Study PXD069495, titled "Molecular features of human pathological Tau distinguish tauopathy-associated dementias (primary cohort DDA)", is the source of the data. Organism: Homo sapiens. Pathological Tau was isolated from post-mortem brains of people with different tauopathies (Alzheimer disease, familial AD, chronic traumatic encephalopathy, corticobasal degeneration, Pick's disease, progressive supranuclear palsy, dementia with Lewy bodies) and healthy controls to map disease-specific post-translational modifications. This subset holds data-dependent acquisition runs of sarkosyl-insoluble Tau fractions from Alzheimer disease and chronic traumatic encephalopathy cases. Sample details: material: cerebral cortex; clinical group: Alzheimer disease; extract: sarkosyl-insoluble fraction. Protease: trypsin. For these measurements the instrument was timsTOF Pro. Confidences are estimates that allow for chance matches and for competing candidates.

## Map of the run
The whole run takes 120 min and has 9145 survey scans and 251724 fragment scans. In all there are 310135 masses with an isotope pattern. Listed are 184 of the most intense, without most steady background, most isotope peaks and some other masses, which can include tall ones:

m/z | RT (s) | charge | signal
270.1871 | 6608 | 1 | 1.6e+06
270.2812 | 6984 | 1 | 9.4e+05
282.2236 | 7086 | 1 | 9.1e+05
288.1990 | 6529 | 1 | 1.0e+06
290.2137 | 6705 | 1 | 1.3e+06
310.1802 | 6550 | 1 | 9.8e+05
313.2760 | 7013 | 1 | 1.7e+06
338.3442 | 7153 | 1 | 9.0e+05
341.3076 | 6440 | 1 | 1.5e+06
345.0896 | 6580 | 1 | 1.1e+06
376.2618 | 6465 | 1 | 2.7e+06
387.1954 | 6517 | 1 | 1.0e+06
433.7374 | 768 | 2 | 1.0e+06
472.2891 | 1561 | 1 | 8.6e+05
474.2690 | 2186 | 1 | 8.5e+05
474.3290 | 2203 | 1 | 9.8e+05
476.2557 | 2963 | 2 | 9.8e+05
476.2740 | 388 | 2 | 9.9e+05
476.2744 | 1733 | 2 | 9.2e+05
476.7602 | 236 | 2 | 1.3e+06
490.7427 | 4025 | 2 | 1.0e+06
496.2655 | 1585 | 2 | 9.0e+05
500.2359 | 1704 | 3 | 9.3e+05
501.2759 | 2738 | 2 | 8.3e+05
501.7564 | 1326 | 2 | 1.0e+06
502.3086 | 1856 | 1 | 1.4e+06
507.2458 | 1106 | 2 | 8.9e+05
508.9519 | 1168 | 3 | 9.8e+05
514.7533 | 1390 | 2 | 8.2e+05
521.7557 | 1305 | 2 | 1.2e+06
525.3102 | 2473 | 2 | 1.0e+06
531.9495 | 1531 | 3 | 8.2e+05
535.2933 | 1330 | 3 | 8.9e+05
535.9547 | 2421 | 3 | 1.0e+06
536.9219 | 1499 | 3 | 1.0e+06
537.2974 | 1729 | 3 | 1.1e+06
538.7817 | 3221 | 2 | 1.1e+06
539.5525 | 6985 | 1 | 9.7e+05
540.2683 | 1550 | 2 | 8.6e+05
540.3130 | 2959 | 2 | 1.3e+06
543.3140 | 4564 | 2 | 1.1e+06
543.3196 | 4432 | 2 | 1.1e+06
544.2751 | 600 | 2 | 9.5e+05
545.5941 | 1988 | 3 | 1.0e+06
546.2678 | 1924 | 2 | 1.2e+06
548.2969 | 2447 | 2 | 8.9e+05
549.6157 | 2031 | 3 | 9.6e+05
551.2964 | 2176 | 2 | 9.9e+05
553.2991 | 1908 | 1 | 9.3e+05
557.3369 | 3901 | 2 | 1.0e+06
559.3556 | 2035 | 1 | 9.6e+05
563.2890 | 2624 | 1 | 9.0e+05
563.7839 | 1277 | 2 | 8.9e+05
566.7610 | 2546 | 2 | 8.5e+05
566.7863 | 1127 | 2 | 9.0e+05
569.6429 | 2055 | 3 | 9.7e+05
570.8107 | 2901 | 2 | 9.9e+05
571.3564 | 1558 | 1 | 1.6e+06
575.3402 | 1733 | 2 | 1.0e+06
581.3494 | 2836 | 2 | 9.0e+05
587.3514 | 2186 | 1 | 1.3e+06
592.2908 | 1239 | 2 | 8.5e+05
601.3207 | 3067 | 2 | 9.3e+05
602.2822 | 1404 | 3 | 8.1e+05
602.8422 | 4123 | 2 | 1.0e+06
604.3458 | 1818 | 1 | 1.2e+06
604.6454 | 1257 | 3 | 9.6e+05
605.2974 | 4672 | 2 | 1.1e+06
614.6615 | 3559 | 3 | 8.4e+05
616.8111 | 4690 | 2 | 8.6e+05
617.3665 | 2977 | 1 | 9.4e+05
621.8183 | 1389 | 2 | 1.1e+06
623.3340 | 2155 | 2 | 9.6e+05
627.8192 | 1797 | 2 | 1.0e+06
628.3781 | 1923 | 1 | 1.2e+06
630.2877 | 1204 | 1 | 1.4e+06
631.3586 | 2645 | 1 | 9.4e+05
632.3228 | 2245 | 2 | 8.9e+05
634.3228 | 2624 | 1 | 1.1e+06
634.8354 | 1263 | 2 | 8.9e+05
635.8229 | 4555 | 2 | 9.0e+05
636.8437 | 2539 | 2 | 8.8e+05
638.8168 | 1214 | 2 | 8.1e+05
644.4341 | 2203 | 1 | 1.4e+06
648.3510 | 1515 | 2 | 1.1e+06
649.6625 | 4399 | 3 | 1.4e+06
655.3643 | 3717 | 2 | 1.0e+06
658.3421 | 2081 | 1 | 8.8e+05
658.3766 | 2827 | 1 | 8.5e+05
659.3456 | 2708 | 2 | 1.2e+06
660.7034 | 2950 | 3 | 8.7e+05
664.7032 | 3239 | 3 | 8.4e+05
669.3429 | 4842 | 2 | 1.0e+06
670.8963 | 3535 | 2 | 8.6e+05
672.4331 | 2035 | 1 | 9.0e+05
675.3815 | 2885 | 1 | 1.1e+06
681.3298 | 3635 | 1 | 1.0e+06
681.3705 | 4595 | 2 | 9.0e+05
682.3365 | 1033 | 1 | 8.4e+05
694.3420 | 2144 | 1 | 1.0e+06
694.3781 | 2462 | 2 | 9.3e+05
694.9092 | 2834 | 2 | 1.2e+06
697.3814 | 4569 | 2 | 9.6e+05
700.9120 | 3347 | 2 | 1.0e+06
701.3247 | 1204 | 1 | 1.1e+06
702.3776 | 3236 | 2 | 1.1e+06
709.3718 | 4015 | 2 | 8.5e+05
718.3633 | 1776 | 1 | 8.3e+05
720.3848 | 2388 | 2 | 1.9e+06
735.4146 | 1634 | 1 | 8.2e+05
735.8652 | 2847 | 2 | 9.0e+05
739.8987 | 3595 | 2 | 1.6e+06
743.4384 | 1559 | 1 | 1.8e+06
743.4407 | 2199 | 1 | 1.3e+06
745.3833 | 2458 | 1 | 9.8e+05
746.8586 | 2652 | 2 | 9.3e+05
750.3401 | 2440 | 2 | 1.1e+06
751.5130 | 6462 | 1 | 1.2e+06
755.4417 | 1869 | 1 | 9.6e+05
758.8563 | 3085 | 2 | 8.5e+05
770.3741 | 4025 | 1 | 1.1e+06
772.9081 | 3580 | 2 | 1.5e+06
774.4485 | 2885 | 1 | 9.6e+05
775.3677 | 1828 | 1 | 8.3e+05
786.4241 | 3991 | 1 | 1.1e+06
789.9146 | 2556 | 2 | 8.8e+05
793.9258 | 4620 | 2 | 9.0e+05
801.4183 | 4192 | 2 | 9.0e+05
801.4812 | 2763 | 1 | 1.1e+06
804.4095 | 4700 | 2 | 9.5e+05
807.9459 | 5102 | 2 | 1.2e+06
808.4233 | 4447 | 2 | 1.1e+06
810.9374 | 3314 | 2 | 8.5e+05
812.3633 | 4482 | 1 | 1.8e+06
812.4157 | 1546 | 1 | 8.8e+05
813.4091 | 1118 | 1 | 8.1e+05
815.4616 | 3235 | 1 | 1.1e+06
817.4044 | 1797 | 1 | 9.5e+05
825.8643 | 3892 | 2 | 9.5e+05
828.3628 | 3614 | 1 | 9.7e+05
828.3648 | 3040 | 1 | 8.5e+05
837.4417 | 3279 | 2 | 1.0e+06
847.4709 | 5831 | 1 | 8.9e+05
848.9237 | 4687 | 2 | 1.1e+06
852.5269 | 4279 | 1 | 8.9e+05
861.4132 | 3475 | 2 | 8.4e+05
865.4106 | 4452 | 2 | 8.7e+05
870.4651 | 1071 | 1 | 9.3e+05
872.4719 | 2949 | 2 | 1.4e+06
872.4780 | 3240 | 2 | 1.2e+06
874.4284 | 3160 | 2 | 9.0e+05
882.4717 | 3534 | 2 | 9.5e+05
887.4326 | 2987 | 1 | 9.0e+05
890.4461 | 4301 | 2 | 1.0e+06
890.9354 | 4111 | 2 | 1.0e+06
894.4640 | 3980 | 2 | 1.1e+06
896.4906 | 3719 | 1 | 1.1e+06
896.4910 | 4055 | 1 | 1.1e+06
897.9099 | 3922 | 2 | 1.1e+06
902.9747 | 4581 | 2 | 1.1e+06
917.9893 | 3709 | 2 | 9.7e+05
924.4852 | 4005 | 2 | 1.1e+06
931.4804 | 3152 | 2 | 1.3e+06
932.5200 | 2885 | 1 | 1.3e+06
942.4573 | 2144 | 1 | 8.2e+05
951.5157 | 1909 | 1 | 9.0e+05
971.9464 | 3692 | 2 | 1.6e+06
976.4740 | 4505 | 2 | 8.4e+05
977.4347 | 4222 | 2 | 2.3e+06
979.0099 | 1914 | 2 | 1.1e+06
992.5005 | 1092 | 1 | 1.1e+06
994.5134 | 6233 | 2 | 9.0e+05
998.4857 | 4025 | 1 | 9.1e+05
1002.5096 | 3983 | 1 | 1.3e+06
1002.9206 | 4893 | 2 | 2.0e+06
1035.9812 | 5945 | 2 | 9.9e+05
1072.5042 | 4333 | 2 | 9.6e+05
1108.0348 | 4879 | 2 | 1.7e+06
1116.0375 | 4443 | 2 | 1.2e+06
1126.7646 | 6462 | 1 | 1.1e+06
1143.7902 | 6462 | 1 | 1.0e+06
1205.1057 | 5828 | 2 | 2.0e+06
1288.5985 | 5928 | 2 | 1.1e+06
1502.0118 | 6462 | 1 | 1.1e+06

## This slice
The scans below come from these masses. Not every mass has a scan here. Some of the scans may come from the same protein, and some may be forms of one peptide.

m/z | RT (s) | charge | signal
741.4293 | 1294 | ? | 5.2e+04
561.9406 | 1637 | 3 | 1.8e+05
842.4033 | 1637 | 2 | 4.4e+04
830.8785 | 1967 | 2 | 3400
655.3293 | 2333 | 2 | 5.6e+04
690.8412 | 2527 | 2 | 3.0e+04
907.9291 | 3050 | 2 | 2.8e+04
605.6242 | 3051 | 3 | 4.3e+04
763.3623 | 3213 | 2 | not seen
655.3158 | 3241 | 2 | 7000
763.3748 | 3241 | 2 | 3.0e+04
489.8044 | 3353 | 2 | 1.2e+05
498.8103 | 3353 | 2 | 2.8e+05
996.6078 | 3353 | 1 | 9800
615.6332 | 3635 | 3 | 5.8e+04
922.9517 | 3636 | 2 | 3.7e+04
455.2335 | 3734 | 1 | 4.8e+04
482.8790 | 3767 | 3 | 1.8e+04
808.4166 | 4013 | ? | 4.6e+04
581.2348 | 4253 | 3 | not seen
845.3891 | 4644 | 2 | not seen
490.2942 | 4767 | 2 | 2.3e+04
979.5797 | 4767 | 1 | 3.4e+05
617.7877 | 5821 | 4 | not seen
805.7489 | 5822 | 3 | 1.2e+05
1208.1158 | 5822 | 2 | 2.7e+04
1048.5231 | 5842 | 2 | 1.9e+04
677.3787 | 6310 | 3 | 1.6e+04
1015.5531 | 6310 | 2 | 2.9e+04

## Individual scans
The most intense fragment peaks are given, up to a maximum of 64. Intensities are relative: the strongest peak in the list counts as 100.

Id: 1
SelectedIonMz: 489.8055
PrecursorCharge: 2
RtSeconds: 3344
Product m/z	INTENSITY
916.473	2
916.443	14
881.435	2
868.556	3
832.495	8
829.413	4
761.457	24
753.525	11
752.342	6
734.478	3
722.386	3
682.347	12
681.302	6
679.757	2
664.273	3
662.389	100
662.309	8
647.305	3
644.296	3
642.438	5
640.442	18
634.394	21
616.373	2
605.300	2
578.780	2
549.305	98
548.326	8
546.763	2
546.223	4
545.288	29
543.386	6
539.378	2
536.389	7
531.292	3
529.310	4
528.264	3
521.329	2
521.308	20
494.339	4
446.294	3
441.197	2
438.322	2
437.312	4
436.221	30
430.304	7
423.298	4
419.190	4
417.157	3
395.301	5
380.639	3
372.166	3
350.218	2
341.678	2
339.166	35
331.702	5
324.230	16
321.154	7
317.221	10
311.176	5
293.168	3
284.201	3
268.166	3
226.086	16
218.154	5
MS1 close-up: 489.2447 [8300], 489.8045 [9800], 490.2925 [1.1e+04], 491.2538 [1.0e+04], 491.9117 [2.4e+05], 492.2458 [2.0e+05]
Interpretation: QD[Dehydrated]LPILVAK (confidence 80%); or something unlisted (confidence 20%)
Source protein: Neurocan core protein (NCAN, O14594), if the peptide is right
Identified fragments: 218.154 y2, 317.221 y3, 430.304 y4, 543.386 y5, 640.442 y6, 753.525 y7, 226.086 b2, 339.166 b3, 436.221 b4, 549.305 b5, 662.389 b6, 761.457 b7, 832.495 b8, 321.154 b3-H2O, 419.190 b4-NH3, 531.292 b5-H2O, 311.176 a3, 521.308 a5, 634.394 a6, 324.230 internal LPI, 423.298 internal PILV, 437.312 internal LPIL, 494.339 internal PILVA

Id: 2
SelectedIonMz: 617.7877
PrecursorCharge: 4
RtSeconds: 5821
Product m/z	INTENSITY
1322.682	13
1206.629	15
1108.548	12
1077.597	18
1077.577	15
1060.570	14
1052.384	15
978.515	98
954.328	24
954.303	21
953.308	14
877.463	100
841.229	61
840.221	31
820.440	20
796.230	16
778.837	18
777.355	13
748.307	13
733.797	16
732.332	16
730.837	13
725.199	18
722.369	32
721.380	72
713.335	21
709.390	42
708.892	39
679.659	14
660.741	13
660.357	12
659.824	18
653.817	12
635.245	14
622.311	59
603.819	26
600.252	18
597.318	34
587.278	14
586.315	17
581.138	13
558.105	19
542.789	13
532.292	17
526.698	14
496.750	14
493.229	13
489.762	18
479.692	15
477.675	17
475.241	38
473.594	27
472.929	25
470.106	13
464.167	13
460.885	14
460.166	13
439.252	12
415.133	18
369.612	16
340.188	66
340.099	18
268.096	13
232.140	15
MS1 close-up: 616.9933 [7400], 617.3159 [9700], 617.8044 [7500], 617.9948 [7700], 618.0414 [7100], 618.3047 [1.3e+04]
Interpretation: GIEDEQDLVPLEVTGVVFHYR + an iron(III) ion in place of three protons (+52.911 Da) (site open) (confidence 90%)
Source protein: Neurocan core protein (NCAN, O14594)
Identified fragments: 475.241 y3, 622.311 y4, 721.380 y5, 820.440 y6, 877.463 y7, 978.515 y8, 489.762 y8(2+), 1077.577 y9, 1206.629 y10, 603.819 y10(2+), 660.357 y11(2+), 708.892 y12(2+), 472.929 y12(3+), 725.199 b6, 840.221 b7, 953.308 b8, 1052.384 b9, 1060.570 y9-NH3, 340.188 internal PLE, 439.252 internal VPLE, 709.390 y12(2+)+i

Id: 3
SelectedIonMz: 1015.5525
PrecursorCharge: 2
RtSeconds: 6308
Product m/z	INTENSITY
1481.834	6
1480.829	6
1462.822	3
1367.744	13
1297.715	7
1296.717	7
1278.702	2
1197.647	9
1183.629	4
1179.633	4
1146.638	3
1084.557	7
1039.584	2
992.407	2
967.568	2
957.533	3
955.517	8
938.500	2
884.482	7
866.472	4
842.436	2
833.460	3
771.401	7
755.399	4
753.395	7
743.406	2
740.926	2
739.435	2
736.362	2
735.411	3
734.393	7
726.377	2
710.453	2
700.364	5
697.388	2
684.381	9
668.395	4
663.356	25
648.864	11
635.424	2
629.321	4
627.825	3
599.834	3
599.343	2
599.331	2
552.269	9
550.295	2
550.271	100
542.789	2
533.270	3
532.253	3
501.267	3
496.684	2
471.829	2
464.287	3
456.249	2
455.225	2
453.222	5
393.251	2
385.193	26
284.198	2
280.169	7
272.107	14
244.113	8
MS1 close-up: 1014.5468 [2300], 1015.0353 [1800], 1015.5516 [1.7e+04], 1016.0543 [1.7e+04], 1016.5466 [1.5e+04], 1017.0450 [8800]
Interpretation: LGSGSVQAALAELVALPC[Propionamide]LF (confidence 99%)
Source protein: Neurocan core protein (NCAN, O14594)
Identified fragments: 453.222 y3, 550.271 y4, 663.356 y5, 734.393 y6, 833.460 y7, 1146.638 y10, 501.267 b6, 629.321 b7, 700.364 b8, 771.401 b9, 884.482 b10, 955.517 b11, 1084.557 b12, 1197.647 b13, 1296.717 b14, 1367.744 b15, 1480.829 b16, 753.395 b9-H2O, 866.472 b10-H2O, 938.500 b11-NH3, 1179.633 b13-H2O, 1278.702 b14-H2O, 1462.822 b16-H2O, 743.406 a9, 244.113 internal PC[Propionamide]-CO, 272.107 internal PC[Propionamide], 284.198 internal LVA, 385.193 internal LPC[Propionamide], 1297.715 b14+i, 1481.834 b16+i

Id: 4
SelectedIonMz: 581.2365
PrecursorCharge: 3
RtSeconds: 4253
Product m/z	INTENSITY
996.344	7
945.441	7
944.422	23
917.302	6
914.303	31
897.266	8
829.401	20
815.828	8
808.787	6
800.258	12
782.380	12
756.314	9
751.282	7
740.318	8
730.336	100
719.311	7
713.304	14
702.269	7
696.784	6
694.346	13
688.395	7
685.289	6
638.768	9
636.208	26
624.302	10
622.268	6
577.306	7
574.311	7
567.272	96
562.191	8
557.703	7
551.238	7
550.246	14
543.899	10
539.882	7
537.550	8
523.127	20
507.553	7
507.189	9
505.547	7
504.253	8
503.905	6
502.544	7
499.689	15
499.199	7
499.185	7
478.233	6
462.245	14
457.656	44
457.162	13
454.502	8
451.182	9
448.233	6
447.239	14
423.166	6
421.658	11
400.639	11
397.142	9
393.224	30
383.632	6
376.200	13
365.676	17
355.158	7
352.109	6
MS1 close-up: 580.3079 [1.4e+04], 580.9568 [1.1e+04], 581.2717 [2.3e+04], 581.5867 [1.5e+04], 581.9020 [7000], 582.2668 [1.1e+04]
Interpretation: NPQELYDVYC[Propionamide]FAR with an iron(III) ion in place of three protons (+52.911 Da) (unlocalised) (confidence 40%); or something unlisted (confidence 60%)
Source protein: Neurocan core protein (NCAN, O14594), if the peptide is right
Identified fragments: 393.224 y3, 567.272 y4, 730.336 y5, 365.676 y5(2+), 829.401 y6, 944.422 y7, 376.200 y3-NH3, 550.246 y4-NH3, 713.304 y5-NH3

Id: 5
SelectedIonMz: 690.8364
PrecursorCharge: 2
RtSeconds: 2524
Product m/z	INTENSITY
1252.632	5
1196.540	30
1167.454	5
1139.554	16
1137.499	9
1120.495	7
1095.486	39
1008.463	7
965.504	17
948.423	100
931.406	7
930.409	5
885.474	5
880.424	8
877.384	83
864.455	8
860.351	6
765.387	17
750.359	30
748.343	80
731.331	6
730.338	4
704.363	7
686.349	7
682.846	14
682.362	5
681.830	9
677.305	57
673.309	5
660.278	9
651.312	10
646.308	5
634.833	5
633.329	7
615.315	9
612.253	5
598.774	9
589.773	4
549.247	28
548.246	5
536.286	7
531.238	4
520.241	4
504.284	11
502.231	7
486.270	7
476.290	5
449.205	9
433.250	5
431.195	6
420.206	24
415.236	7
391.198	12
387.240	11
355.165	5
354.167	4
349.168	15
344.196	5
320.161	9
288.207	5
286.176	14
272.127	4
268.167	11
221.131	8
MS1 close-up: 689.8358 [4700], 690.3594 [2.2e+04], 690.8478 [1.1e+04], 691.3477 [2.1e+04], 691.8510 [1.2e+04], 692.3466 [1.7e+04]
Interpretation: ALTFAEAQEAC[Propionamide]R (confidence 99%)
Source protein: Neurocan core protein (NCAN, O14594)
Identified fragments: 349.168 y2, 420.206 y3, 549.247 y4, 677.305 y5, 748.343 y6, 877.384 y7, 948.423 y8, 1095.486 y9, 548.246 y9(2+), 1196.540 y10, 598.774 y10(2+), 286.176 b3, 433.250 b4, 504.284 b5, 633.329 b6, 704.363 b7, 531.238 y4-H2O, 660.278 y5-NH3, 730.338 y6-H2O, 860.351 y7-NH3, 930.409 y8-H2O, 931.406 y8-NH3, 589.773 y10-H2O(2+), 646.308 y11-H2O(2+), 268.167 b3-H2O, 415.236 b4-H2O, 486.270 b5-H2O, 615.315 b6-H2O, 686.349 b7-H2O, 476.290 a5, 681.830 p-H2O(2+), 272.127 internal AEA, 320.161 internal TFA, 449.205 internal TFAE

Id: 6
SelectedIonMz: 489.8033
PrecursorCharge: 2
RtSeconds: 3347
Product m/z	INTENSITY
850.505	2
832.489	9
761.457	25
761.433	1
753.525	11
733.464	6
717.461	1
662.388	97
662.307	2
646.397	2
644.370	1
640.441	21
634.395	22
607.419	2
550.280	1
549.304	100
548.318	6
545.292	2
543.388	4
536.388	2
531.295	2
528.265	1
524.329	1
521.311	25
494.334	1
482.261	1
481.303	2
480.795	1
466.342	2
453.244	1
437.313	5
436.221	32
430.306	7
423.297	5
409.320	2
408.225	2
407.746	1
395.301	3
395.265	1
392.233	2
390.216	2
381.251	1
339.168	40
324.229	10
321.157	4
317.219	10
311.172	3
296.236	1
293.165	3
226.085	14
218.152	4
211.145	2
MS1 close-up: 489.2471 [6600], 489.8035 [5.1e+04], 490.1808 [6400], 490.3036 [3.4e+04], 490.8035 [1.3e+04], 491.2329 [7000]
Interpretation: QD[Dehydrated]LPILVAK (confidence 90%)
Source protein: Neurocan core protein (NCAN, O14594)
Identified fragments: 218.152 y2, 317.219 y3, 430.306 y4, 543.388 y5, 640.441 y6, 753.525 y7, 226.085 b2, 339.168 b3, 436.221 b4, 549.304 b5, 662.388 b6, 761.457 b7, 832.489 b8, 321.157 b3-H2O, 531.295 b5-H2O, 311.172 a3, 408.225 a4, 521.311 a5, 634.395 a6, 733.464 a7, 480.795 p-H2O(2+), 211.145 internal LP, 324.229 internal LPI, 423.297 internal PILV, 437.313 internal LPIL, 494.334 internal PILVA

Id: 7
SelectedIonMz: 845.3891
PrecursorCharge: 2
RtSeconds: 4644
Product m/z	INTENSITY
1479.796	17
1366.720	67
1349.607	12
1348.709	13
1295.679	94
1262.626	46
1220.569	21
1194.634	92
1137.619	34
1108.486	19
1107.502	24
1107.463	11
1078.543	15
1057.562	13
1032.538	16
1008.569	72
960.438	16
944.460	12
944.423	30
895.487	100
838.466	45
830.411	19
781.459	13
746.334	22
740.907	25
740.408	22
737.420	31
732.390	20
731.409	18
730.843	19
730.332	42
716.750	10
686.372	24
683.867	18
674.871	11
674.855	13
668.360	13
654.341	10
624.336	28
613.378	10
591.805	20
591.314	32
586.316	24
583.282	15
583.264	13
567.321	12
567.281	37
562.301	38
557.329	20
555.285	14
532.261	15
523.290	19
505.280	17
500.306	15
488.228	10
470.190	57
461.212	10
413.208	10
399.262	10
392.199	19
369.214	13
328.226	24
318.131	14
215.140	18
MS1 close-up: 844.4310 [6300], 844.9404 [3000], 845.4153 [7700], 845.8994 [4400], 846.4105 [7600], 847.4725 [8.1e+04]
Interpretation: N[Deamidated]PQELYDVYC[Propionamide]FAR (confidence 95%)
Source protein: Neurocan core protein (NCAN, O14594)
Identified fragments: 567.281 y4, 730.332 y5, 944.423 y7, 1107.502 y8, 1220.569 y9, 1349.607 y10, 470.190 b4, 583.264 b5, 746.334 b6, 960.438 b8, 730.843 y11-NH3(2+)

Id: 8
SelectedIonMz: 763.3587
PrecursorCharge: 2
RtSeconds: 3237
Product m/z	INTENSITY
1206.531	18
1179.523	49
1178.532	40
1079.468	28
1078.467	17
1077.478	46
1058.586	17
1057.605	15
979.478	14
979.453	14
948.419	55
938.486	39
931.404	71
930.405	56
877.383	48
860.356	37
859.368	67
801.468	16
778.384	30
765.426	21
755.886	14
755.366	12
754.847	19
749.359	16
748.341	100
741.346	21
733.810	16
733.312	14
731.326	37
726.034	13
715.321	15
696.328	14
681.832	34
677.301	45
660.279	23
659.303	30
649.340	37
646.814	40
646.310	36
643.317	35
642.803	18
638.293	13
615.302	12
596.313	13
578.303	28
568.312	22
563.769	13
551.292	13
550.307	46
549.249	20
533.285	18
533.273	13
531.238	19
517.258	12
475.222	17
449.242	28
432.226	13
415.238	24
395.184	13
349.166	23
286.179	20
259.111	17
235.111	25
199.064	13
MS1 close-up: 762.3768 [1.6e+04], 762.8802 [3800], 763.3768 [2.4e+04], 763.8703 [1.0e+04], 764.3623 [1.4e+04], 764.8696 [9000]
Relative to scan 5, the neutral mass is about 145.04 Da heavier. The peaks in common include that scan's y2, y4, y5 and y6. Shifted by that mass: scan 5's b6 to 778.384 (b7 here).
Interpretation: YALTFAE[Dehydrated]AQEAC[Propionamide]R (confidence 75%); or something unlisted (confidence 25%)
Source protein: Neurocan core protein (NCAN, O14594), if the peptide is right
Identified fragments: 349.166 y2, 549.249 y4, 677.301 y5, 748.341 y6, 859.368 y7, 930.405 y8, 1077.478 y9, 1178.532 y10, 646.310 y11(2+), 681.832 y12(2+), 235.111 b2, 449.242 b4, 596.313 b5, 778.384 b7, 531.238 y4-H2O, 659.303 y5-H2O, 660.279 y5-NH3, 731.326 y6-NH3, 578.303 b5-H2O, 649.340 b6-H2O, 568.312 a5, 754.847 p-NH3(2+), 286.179 internal ALT, 646.814 y11(2+)+i

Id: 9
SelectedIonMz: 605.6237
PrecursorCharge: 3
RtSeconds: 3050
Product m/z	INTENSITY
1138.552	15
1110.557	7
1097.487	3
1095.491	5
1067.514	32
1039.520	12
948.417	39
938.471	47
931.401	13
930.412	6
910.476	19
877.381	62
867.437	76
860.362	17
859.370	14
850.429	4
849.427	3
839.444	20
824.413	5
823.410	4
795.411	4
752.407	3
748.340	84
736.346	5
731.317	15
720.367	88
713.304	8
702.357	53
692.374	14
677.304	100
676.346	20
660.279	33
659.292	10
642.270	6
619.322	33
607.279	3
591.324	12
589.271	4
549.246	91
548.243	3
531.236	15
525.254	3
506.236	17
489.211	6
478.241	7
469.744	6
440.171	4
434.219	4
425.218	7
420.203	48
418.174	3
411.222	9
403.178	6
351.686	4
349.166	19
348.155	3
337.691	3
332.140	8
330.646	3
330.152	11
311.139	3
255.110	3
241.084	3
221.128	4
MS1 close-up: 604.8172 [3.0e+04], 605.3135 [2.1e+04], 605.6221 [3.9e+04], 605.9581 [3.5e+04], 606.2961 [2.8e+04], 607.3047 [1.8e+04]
Relative to scan 5, the neutral mass is about 434.19 Da heavier. Recurring here: that scan's y3, y4, y5, y6, y7, y8, y9 and y9(2+). Shifted by that mass: that scan's b3 to 720.367 (b6 here), b4 to 867.437 (b7 here), b5 to 938.471 (b8 here), b6 to 1067.514 (b9 here), b7 to 1138.552 (b10 here).
Interpretation: DRYALTFAEAQEAC[Propionamide]R (confidence 99%)
Source protein: Neurocan core protein (NCAN, O14594)
Identified fragments: 349.166 y2, 420.203 y3, 549.246 y4, 677.304 y5, 748.340 y6, 877.381 y7, 948.417 y8, 1095.491 y9, 548.243 y9(2+), 850.429 y14(2+), 506.236 b4, 619.322 b5, 720.367 b6, 867.437 b7, 434.219 b7(2+), 938.471 b8, 469.744 b8(2+), 1067.514 b9, 1138.552 b10, 332.140 y2-NH3, 403.178 y3-NH3, 531.236 y4-H2O, 659.292 y5-H2O, 660.279 y5-NH3, 330.152 y5-H2O(2+), 330.646 y5-NH3(2+), 731.317 y6-NH3, 859.370 y7-H2O, 860.362 y7-NH3, 930.412 y8-H2O, 931.401 y8-NH3, 255.110 b2-NH3, 418.174 b3-NH3, 489.211 b4-NH3, 702.357 b6-H2O, 351.686 b6-H2O(2+), 849.427 b7-H2O, 425.218 b7-H2O(2+), 525.254 b9-H2O(2+), 478.241 a4, 591.324 a5, 692.374 a6, 839.444 a7, 910.476 a8, 1039.520 a9, 1110.557 a10, 348.155 internal FAE

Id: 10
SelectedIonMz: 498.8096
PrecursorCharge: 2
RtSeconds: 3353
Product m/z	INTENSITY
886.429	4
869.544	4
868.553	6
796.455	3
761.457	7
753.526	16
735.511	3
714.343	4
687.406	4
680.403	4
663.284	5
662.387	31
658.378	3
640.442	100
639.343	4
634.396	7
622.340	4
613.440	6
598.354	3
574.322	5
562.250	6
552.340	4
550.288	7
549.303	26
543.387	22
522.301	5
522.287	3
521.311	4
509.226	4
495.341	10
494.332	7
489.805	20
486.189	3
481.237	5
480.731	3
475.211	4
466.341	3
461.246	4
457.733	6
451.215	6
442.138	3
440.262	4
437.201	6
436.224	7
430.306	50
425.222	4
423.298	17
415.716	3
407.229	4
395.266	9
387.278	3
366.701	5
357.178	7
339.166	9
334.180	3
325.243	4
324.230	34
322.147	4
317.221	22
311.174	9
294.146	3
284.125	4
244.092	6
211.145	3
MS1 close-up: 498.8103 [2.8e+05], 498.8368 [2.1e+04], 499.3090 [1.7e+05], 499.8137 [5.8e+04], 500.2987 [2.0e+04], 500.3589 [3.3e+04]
Compared with scan 6, the neutral mass is about 18.01 Da heavier. The peaks in common include scan 6's y3, y4, y5, y6 and y7. Moved by the same mass: that scan's b2 to 244.092, b3 to 357.178, b6 to 680.403.
Interpretation: QDLPILVAK (confidence 99%)
Source protein: Neurocan core protein (NCAN, O14594)
Identified fragments: 317.221 y3, 430.306 y4, 543.387 y5, 640.442 y6, 753.526 y7, 868.553 y8, 244.092 b2, 357.178 b3, 680.403 b6, 339.166 b3-H2O, 436.224 b4-H2O, 437.201 b4-NH3, 549.303 b5-H2O, 550.288 b5-NH3, 662.387 b6-H2O, 761.457 b7-H2O, 489.805 p-H2O(2+), 211.145 internal LP, 324.230 internal LPI, 423.298 internal PILV, 494.332 internal PILVA

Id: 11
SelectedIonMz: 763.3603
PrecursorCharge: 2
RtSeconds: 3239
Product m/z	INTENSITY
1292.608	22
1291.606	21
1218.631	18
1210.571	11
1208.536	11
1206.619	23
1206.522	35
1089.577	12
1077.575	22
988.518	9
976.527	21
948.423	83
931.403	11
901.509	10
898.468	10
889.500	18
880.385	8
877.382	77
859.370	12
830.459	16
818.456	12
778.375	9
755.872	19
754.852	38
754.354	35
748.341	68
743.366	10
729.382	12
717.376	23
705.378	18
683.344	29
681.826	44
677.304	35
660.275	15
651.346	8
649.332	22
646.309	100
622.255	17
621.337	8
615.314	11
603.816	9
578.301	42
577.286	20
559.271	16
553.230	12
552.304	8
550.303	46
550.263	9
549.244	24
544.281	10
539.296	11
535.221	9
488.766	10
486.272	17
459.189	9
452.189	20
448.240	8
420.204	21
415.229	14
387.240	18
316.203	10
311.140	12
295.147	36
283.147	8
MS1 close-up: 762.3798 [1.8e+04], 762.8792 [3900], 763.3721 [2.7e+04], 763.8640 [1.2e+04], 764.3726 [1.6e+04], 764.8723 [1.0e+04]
Against scan 5, the neutral mass is about 145.05 Da heavier. Shared peaks include that scan's y3, y4, y5, y6, y7 and y8. Shifted by that mass: scan 5's b4 to 578.301 (b5 here), b5 to 649.332 (b6 here), b6 to 778.375 (b7 here).
Interpretation: YALT[Dehydrated]FAEAQEAC[Propionamide]R (confidence 85%); or something unlisted (confidence 15%)
Source protein: Neurocan core protein (NCAN, O14594)
Identified fragments: 420.204 y3, 549.244 y4, 677.304 y5, 748.341 y6, 877.382 y7, 948.423 y8, 1291.606 y11, 646.309 y11(2+), 681.826 y12(2+), 578.301 b5, 649.332 b6, 778.375 b7, 660.275 y5-NH3, 859.370 y7-H2O, 931.403 y8-NH3, 550.303 a5, 621.337 a6, 754.354 p-H2O(2+), 754.852 p-NH3(2+), 1292.608 y11+i

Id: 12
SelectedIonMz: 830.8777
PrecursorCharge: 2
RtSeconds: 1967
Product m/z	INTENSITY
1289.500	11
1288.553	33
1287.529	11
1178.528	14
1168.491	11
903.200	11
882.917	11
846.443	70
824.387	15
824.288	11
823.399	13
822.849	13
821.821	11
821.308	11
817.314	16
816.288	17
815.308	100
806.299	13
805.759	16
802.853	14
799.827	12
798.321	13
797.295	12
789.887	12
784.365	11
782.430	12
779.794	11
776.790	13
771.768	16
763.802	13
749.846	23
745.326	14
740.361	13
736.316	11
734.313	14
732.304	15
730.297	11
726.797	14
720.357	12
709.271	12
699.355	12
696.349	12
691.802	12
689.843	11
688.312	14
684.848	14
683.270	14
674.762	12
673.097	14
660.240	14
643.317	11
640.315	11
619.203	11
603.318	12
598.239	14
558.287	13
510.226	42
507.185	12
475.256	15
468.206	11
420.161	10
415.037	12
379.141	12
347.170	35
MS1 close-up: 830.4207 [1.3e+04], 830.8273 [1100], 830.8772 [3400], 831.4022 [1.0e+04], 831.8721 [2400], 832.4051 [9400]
Interpretation: YPITQSRPGC[Trioxidation]YGDR (confidence 30%); or something unlisted (confidence 70%)
Source protein: Neurocan core protein (NCAN, O14594), if the peptide is right
Identified fragments: 347.170 y3, 510.226 y4, 815.308 y7, 1287.529 y11, 475.256 b4, 603.318 b5, 846.443 b7, 797.295 y7-H2O, 1168.491 y10-H2O, 691.802 y12-H2O(2+)

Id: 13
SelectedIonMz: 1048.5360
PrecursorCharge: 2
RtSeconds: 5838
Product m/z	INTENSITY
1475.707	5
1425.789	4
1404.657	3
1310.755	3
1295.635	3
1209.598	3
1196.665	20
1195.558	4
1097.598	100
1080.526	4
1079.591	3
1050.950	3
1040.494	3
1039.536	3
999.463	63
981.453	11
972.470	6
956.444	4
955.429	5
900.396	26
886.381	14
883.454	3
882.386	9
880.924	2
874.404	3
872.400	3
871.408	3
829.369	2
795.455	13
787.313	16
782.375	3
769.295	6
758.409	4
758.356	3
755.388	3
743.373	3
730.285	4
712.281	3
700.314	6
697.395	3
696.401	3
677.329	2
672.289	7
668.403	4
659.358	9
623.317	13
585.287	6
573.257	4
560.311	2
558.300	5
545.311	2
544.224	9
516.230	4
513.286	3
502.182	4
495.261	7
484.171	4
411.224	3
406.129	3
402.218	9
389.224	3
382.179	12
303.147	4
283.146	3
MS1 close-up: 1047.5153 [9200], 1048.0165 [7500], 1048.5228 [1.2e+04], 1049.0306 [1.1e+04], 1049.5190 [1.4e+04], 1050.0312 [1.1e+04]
Interpretation: GIEDEQDLVPLEVTGVVFH (confidence 99%)
Source protein: Neurocan core protein (NCAN, O14594)
Identified fragments: 303.147 y2, 402.218 y3, 558.300 y5, 659.358 y6, 758.409 y7, 1097.598 y10, 1196.665 y11, 544.224 b5, 672.289 b6, 787.313 b7, 900.396 b8, 999.463 b9, 1209.598 b11, 1079.591 y10-H2O, 769.295 b7-H2O, 882.386 b8-H2O, 981.453 b9-H2O, 516.230 a5, 872.400 a8, 1039.536 p-H2O(2+), 502.182 internal EDEQ

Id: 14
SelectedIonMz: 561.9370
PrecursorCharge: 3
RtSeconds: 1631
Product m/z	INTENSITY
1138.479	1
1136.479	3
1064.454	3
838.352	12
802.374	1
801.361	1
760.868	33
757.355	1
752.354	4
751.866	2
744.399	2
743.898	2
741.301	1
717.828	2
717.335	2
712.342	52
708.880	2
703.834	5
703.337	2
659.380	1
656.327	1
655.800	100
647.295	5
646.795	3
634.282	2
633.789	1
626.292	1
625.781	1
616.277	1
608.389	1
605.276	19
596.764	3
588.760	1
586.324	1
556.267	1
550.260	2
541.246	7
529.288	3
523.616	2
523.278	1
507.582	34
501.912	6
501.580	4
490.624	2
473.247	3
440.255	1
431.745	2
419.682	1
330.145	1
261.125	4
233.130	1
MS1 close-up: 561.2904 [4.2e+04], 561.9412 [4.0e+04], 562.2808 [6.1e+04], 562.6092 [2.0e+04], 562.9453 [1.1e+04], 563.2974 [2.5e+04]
Interpretation: YPITQSRPGC[Propionamide]YGDR (confidence 99%)
Source protein: Neurocan core protein (NCAN, O14594)
Identified fragments: 741.301 y6, 838.352 y7, 419.682 y7(2+), 541.246 y9(2+), 605.276 y10(2+), 655.800 y11(2+), 712.342 y12(2+), 760.868 y13(2+), 507.582 y13(3+), 261.125 b2, 330.145 y3-NH3, 1064.454 y9-NH3, 596.764 y10-NH3(2+), 646.795 y11-H2O(2+), 703.337 y12-H2O(2+), 703.834 y12-NH3(2+), 751.866 y13-H2O(2+), 752.354 y13-NH3(2+), 233.130 a2, 473.247 internal TQSR

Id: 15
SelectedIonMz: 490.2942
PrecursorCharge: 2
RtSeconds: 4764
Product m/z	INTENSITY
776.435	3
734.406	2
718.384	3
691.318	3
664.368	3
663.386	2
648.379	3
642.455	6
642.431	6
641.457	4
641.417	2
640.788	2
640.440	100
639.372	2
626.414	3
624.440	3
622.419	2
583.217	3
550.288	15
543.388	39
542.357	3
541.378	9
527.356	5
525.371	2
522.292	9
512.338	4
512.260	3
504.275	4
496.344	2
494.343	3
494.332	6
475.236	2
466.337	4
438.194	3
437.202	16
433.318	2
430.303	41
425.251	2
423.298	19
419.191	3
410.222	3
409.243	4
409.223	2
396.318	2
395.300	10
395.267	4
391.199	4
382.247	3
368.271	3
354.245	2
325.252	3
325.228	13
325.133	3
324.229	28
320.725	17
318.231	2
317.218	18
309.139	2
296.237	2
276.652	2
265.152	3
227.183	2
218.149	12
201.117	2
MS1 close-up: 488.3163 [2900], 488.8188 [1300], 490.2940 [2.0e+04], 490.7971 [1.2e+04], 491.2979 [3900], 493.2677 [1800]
Against scan 10, the neutral mass is about 17.03 Da lighter. Recurring here: that scan's y3, y4, y5 and y6.
Interpretation: [Gln->pyro-Glu]-QDLPILVAK (confidence 98%)
Source protein: Neurocan core protein (NCAN, O14594)
Identified fragments: 218.149 y2, 317.218 y3, 430.303 y4, 543.388 y5, 640.440 y6, 320.725 y6(2+), 437.202 b4, 550.288 b5, 419.191 b4-H2O, 522.292 a5, 324.229 internal LPI, 423.298 internal PILV, 494.332 internal PILVA

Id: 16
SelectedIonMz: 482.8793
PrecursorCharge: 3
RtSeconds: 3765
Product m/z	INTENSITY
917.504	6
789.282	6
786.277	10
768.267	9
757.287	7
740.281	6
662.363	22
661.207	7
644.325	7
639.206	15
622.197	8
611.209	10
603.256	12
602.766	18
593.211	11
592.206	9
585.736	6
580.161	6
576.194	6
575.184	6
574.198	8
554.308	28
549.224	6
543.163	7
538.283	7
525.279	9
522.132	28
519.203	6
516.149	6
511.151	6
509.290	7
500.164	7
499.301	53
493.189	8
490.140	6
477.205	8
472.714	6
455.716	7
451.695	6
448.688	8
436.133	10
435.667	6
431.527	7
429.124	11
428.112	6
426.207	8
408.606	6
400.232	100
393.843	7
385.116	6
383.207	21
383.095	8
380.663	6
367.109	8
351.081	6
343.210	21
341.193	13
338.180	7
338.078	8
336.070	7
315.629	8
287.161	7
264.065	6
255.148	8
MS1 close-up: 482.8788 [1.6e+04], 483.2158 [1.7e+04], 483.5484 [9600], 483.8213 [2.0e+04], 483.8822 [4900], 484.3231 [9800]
Interpretation: ELGGEVFYVGPAR with an iron(III) ion in place of three protons (+52.911 Da) (unlocalised) (confidence 40%); or something unlisted (confidence 60%)
Source protein: Neurocan core protein (NCAN, O14594), if the peptide is right
Identified fragments: 343.210 y3, 400.232 y4, 499.301 y5, 662.363 y6, 383.207 y4-NH3, 477.205 p-NH3(3+)

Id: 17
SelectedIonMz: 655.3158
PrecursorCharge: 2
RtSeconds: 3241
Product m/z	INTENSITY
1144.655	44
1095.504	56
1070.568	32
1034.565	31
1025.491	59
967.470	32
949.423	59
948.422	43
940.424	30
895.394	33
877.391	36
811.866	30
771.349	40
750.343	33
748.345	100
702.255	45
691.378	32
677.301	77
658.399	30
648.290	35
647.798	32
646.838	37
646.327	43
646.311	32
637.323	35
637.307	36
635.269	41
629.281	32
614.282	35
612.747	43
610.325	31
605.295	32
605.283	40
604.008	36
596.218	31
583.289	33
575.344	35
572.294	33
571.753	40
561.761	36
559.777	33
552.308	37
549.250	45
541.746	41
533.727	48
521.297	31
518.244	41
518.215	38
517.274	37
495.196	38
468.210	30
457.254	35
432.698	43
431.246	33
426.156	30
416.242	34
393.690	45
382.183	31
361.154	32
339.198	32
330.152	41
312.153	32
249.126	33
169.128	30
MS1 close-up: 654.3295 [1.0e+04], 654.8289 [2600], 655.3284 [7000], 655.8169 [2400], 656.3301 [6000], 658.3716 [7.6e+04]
Against scan 5, the neutral mass is about 71.04 Da lighter. Recurring here: scan 5's y4, y5, y6, y7, y8 and y9.
Interpretation: LTFAEAQEAC[Propionamide]R (confidence 99%)
Source protein: Neurocan core protein (NCAN, O14594)
Identified fragments: 549.250 y4, 677.301 y5, 748.345 y6, 877.391 y7, 948.422 y8, 1095.504 y9, 330.152 y5-H2O(2+), 646.311 p-H2O(2+)

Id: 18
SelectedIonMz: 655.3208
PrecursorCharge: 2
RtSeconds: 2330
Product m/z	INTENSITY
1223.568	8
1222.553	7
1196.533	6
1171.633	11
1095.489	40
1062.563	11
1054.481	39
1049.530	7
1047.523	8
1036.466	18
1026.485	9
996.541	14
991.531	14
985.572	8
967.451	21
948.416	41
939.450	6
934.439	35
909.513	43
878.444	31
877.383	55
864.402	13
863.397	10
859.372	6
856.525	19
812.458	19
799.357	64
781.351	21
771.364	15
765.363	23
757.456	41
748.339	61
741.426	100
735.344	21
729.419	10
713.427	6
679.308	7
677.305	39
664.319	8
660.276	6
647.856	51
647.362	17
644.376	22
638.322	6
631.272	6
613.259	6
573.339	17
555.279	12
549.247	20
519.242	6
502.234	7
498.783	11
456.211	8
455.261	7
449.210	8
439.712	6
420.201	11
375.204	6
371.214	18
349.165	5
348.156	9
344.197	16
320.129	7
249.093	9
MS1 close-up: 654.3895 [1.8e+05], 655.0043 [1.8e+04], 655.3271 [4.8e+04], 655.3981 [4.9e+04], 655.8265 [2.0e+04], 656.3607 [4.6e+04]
Same precursor as scan 17, but 15 min earlier. Shared peaks include scan 17's y4, y5, y6, y7, y8 and y9.
Interpretation: LTFAEAQEAC[Propionamide]R (confidence 99%)
Source protein: Neurocan core protein (NCAN, O14594)
Identified fragments: 349.165 y2, 420.201 y3, 549.247 y4, 677.305 y5, 748.339 y6, 877.383 y7, 948.416 y8, 1095.489 y9, 1196.533 y10, 660.276 y5-NH3, 859.372 y7-H2O, 344.197 b3-H2O, 348.156 internal FAE

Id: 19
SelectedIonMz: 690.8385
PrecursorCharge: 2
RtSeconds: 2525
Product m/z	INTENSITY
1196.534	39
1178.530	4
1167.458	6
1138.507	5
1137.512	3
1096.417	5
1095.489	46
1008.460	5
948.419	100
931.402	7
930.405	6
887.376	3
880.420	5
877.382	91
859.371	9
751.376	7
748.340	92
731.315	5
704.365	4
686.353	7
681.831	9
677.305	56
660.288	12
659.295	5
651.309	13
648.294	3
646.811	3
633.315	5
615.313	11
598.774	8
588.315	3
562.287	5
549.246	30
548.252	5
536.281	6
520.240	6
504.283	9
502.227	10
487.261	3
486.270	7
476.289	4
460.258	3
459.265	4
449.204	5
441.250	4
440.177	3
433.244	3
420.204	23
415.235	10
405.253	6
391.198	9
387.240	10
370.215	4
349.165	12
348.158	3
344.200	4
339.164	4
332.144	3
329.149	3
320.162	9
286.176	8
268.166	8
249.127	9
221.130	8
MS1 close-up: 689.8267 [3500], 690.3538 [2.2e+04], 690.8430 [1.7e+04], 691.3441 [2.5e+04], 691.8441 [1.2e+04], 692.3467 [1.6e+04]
Same precursor as scan 5 and at about the same time. The peaks in common include that scan's y5, y6, y7, y8, y9, y9(2+), y10 and y10(2+).
Interpretation: ALTFAEAQEAC[Propionamide]R (confidence 99%)
Source protein: Neurocan core protein (NCAN, O14594)
Identified fragments: 349.165 y2, 420.204 y3, 549.246 y4, 677.305 y5, 748.340 y6, 877.382 y7, 948.419 y8, 1095.489 y9, 548.252 y9(2+), 1196.534 y10, 598.774 y10(2+), 286.176 b3, 433.244 b4, 504.283 b5, 633.315 b6, 704.365 b7, 332.144 y2-NH3, 659.295 y5-H2O, 731.315 y6-NH3, 859.371 y7-H2O, 930.405 y8-H2O, 931.402 y8-NH3, 1178.530 y10-H2O, 268.166 b3-H2O, 415.235 b4-H2O, 486.270 b5-H2O, 615.313 b6-H2O, 686.353 b7-H2O, 405.253 a4, 476.289 a5, 681.831 p-H2O(2+), 320.162 internal TFA, 329.149 internal EAQ, 348.158 internal FAE, 449.204 internal TFAE

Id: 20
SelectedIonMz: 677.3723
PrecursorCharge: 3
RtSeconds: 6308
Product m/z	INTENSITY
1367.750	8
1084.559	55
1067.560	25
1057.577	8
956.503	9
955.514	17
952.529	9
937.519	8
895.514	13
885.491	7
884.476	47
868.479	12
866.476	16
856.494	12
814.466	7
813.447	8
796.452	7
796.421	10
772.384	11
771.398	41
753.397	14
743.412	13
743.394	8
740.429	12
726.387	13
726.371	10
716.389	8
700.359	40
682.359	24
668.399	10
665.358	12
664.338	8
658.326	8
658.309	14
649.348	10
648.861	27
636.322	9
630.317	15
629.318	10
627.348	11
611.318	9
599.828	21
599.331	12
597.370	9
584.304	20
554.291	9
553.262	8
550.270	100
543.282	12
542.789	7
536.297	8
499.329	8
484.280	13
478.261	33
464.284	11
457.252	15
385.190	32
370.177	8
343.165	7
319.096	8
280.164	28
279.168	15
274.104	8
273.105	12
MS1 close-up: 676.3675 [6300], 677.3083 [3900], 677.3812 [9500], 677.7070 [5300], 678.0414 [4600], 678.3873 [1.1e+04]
The same neutral mass as scan 3, at another charge and at about the same time. Shared peaks include that scan's b7, b8, b9, b10, b11, b12, b15 and y4.
Interpretation: LGSGSVQAALAELVALPC[Propionamide]LF (confidence 90%)
Source protein: Neurocan core protein (NCAN, O14594)
Identified fragments: 279.168 y2, 550.270 y4, 629.318 b7, 700.359 b8, 771.398 b9, 884.476 b10, 955.514 b11, 1084.559 b12, 1367.750 b15, 1057.577 y9-H2O, 611.318 b7-H2O, 682.359 b8-H2O, 753.397 b9-H2O, 866.476 b10-H2O, 937.519 b11-H2O, 385.190 internal LPC[Propionamide]

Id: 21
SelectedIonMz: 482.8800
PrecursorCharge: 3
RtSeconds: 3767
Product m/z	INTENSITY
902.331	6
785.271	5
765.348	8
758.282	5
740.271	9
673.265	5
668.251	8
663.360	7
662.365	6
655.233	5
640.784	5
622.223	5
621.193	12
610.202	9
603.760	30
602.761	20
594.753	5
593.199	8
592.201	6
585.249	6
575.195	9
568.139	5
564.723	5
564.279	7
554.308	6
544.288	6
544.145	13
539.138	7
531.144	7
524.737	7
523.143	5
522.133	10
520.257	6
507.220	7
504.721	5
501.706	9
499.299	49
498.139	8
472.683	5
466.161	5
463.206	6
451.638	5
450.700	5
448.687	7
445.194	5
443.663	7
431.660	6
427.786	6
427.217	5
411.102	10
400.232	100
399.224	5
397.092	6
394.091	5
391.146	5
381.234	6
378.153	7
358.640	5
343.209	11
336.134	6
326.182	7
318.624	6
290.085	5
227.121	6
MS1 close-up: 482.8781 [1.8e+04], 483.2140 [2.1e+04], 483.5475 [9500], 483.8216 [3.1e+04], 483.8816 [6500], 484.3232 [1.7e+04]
Interpretation: ELGGEVFYVGPAR and an iron(III) ion in place of three protons (+52.911 Da), position not fixed by the fragments (confidence 90%)
Source protein: Neurocan core protein (NCAN, O14594)
Identified fragments: 343.209 y3, 400.232 y4, 499.299 y5, 662.365 y6, 602.761 y11(2+), 539.138 b5, 785.271 b7, 326.182 y3-NH3

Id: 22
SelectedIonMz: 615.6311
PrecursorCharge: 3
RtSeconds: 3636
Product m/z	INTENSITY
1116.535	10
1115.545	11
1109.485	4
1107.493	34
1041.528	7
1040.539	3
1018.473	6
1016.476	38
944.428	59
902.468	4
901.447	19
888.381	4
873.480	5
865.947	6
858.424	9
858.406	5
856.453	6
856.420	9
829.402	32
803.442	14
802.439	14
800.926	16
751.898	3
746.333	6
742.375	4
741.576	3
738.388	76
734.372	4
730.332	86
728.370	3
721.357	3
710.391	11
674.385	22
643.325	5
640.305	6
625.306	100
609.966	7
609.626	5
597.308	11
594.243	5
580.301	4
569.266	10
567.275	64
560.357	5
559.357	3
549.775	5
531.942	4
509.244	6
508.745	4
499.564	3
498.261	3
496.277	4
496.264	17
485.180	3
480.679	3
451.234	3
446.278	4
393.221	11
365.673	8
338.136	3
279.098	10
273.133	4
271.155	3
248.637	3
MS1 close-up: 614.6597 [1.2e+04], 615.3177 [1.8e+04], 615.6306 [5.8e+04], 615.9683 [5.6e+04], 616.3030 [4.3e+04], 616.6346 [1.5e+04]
Against scan 7, the neutral mass is about 155.11 Da heavier. The peaks in common include scan 7's y4, y5, y7 and y8. Shifted by that mass: that scan's b4 to 625.306 (b5 here), b5 to 738.388 (b6 here), b6 to 901.447 (b7 here), b8 to 1115.545 (b9 here).
Interpretation: RNPQELYDVYC[Propionamide]FAR (confidence 99%)
Source protein: Neurocan core protein (NCAN, O14594)
Identified fragments: 393.221 y3, 567.275 y4, 730.332 y5, 365.673 y5(2+), 829.402 y6, 944.428 y7, 1107.493 y8, 271.155 b2, 496.264 b4, 248.637 b4(2+), 625.306 b5, 738.388 b6, 901.447 b7, 451.234 b7(2+), 1016.476 b8, 508.745 b8(2+), 1115.545 b9, 721.357 b6-NH3, 549.775 b9-NH3(2+), 597.308 a5, 710.391 a6, 609.626 p-H2O(3+), 609.966 p-NH3(3+), 279.098 internal YD, 746.333 internal PQELYD
Looks chimeric with: LEVERDNLAQDLATVR [z=3] - 559.357 y5, 674.385 y6, 742.375 b6, 802.439 y7, 856.420 b7, 873.480 y8, 1040.539 b9

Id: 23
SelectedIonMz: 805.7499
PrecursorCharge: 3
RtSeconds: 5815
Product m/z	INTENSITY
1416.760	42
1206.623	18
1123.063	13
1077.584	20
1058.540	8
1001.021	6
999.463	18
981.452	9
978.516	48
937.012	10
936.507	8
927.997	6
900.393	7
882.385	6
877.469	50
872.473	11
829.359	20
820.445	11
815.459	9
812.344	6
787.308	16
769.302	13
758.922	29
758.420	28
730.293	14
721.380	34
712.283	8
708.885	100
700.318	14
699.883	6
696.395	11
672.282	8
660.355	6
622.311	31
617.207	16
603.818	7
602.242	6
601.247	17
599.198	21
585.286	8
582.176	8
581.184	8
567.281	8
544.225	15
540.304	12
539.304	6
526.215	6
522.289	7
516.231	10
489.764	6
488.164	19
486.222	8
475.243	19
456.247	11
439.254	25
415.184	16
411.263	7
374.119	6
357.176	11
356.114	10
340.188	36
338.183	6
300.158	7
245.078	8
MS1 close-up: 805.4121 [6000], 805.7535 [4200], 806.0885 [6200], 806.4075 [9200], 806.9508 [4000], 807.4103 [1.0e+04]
Relative to scan 2, the neutral mass is about 52.89 Da lighter. Shared peaks include that scan's y7, y8, y8(2+), y9, y10, y10(2+), y11(2+) and y12(2+). Shifted by that mass: that scan's b8 to 900.393.
Interpretation: GIEDEQDLVPLEVTGVVFHYR (confidence 99%)
Source protein: Neurocan core protein (NCAN, O14594)
Identified fragments: 338.183 y2, 475.243 y3, 622.311 y4, 721.380 y5, 820.445 y6, 877.469 y7, 978.516 y8, 489.764 y8(2+), 1077.584 y9, 539.304 y9(2+), 1206.623 y10, 603.818 y10(2+), 660.355 y11(2+), 1416.760 y12, 708.885 y12(2+), 758.420 y13(2+), 872.473 y15(2+), 936.507 y16(2+), 1001.021 y17(2+), 1058.540 y18(2+), 1123.063 y19(2+), 300.158 b3, 415.184 b4, 544.225 b5, 672.282 b6, 787.308 b7, 900.393 b8, 999.463 b9, 699.883 y12-H2O(2+), 927.997 y16-NH3(2+), 526.215 b5-H2O, 769.302 b7-H2O, 882.385 b8-H2O, 981.452 b9-H2O, 516.231 a5, 245.078 internal ED, 340.188 internal PLE, 357.176 internal QDL, 374.119 internal EDE, 439.254 internal VPLE, 456.247 internal QDLV, 486.222 internal EQDL, 488.164 internal DEQD, 540.304 internal PLEVT, 758.922 y13(2+)+i, 937.012 y16(2+)+i

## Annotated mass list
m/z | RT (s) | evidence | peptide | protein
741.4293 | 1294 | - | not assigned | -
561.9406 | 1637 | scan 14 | YPITQSRPGC[Propionamide]YGDR | NCAN
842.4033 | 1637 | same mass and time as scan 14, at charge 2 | YPITQSRPGC[Propionamide]YGDR | NCAN
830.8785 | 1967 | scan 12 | YPITQSRPGC[Trioxidation]YGDR (only a guess) | NCAN, if the peptide is right
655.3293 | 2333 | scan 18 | LTFAEAQEAC[Propionamide]R | NCAN
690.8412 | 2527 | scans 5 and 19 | ALTFAEAQEAC[Propionamide]R | NCAN
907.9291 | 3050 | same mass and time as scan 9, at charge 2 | DRYALTFAEAQEAC[Propionamide]R | NCAN
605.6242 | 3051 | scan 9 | DRYALTFAEAQEAC[Propionamide]R | NCAN
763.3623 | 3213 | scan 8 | YALTFAE[Dehydrated]AQEAC[Propionamide]R (uncertain) | NCAN, if the peptide is right
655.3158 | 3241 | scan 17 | LTFAEAQEAC[Propionamide]R | NCAN
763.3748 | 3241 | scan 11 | YALT[Dehydrated]FAEAQEAC[Propionamide]R | NCAN
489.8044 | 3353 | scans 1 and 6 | QD[Dehydrated]LPILVAK | NCAN
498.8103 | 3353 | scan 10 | QDLPILVAK | NCAN
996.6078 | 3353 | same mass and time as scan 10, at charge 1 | QDLPILVAK | NCAN
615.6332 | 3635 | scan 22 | RNPQELYDVYC[Propionamide]FAR | NCAN
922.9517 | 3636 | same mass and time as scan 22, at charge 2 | RNPQELYDVYC[Propionamide]FAR | NCAN
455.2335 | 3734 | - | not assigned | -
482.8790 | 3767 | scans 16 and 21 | ELGGEVFYVGPAR, carrying an iron(III) ion in place of three protons (+52.911 Da) at an undetermined site | NCAN
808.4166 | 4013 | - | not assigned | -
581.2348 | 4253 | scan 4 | NPQELYDVYC[Propionamide]FAR with an iron(III) ion in place of three protons (+52.911 Da); the site is not settled (only a guess) | NCAN, if the peptide is right
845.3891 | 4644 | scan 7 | N[Deamidated]PQELYDVYC[Propionamide]FAR | NCAN
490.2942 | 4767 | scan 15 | [Gln->pyro-Glu]-QDLPILVAK | NCAN
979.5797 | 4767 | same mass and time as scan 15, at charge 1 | [Gln->pyro-Glu]-QDLPILVAK | NCAN
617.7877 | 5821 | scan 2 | GIEDEQDLVPLEVTGVVFHYR + an iron(III) ion in place of three protons (+52.911 Da) (site open) | NCAN
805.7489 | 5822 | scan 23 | GIEDEQDLVPLEVTGVVFHYR | NCAN
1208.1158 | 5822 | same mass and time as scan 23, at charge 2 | GIEDEQDLVPLEVTGVVFHYR | NCAN
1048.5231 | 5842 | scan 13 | GIEDEQDLVPLEVTGVVFH | NCAN
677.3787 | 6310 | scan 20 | LGSGSVQAALAELVALPC[Propionamide]LF | NCAN
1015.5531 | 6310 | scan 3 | LGSGSVQAALAELVALPC[Propionamide]LF | NCAN

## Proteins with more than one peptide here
- Scans 2, 3, 5, 6, 7, 9, 10, 11, 13, 14, 15, 17, 18, 19, 20, 21, 22 and 23: 12 peptides of Neurocan core protein (NCAN, O14594). These scans cover residues 42-61, 89-97, 145-165, 169-183, 218-231 and 243-269 of its 1321 residues. Scans 1, 4, 8, 12 and 16 may belong here too.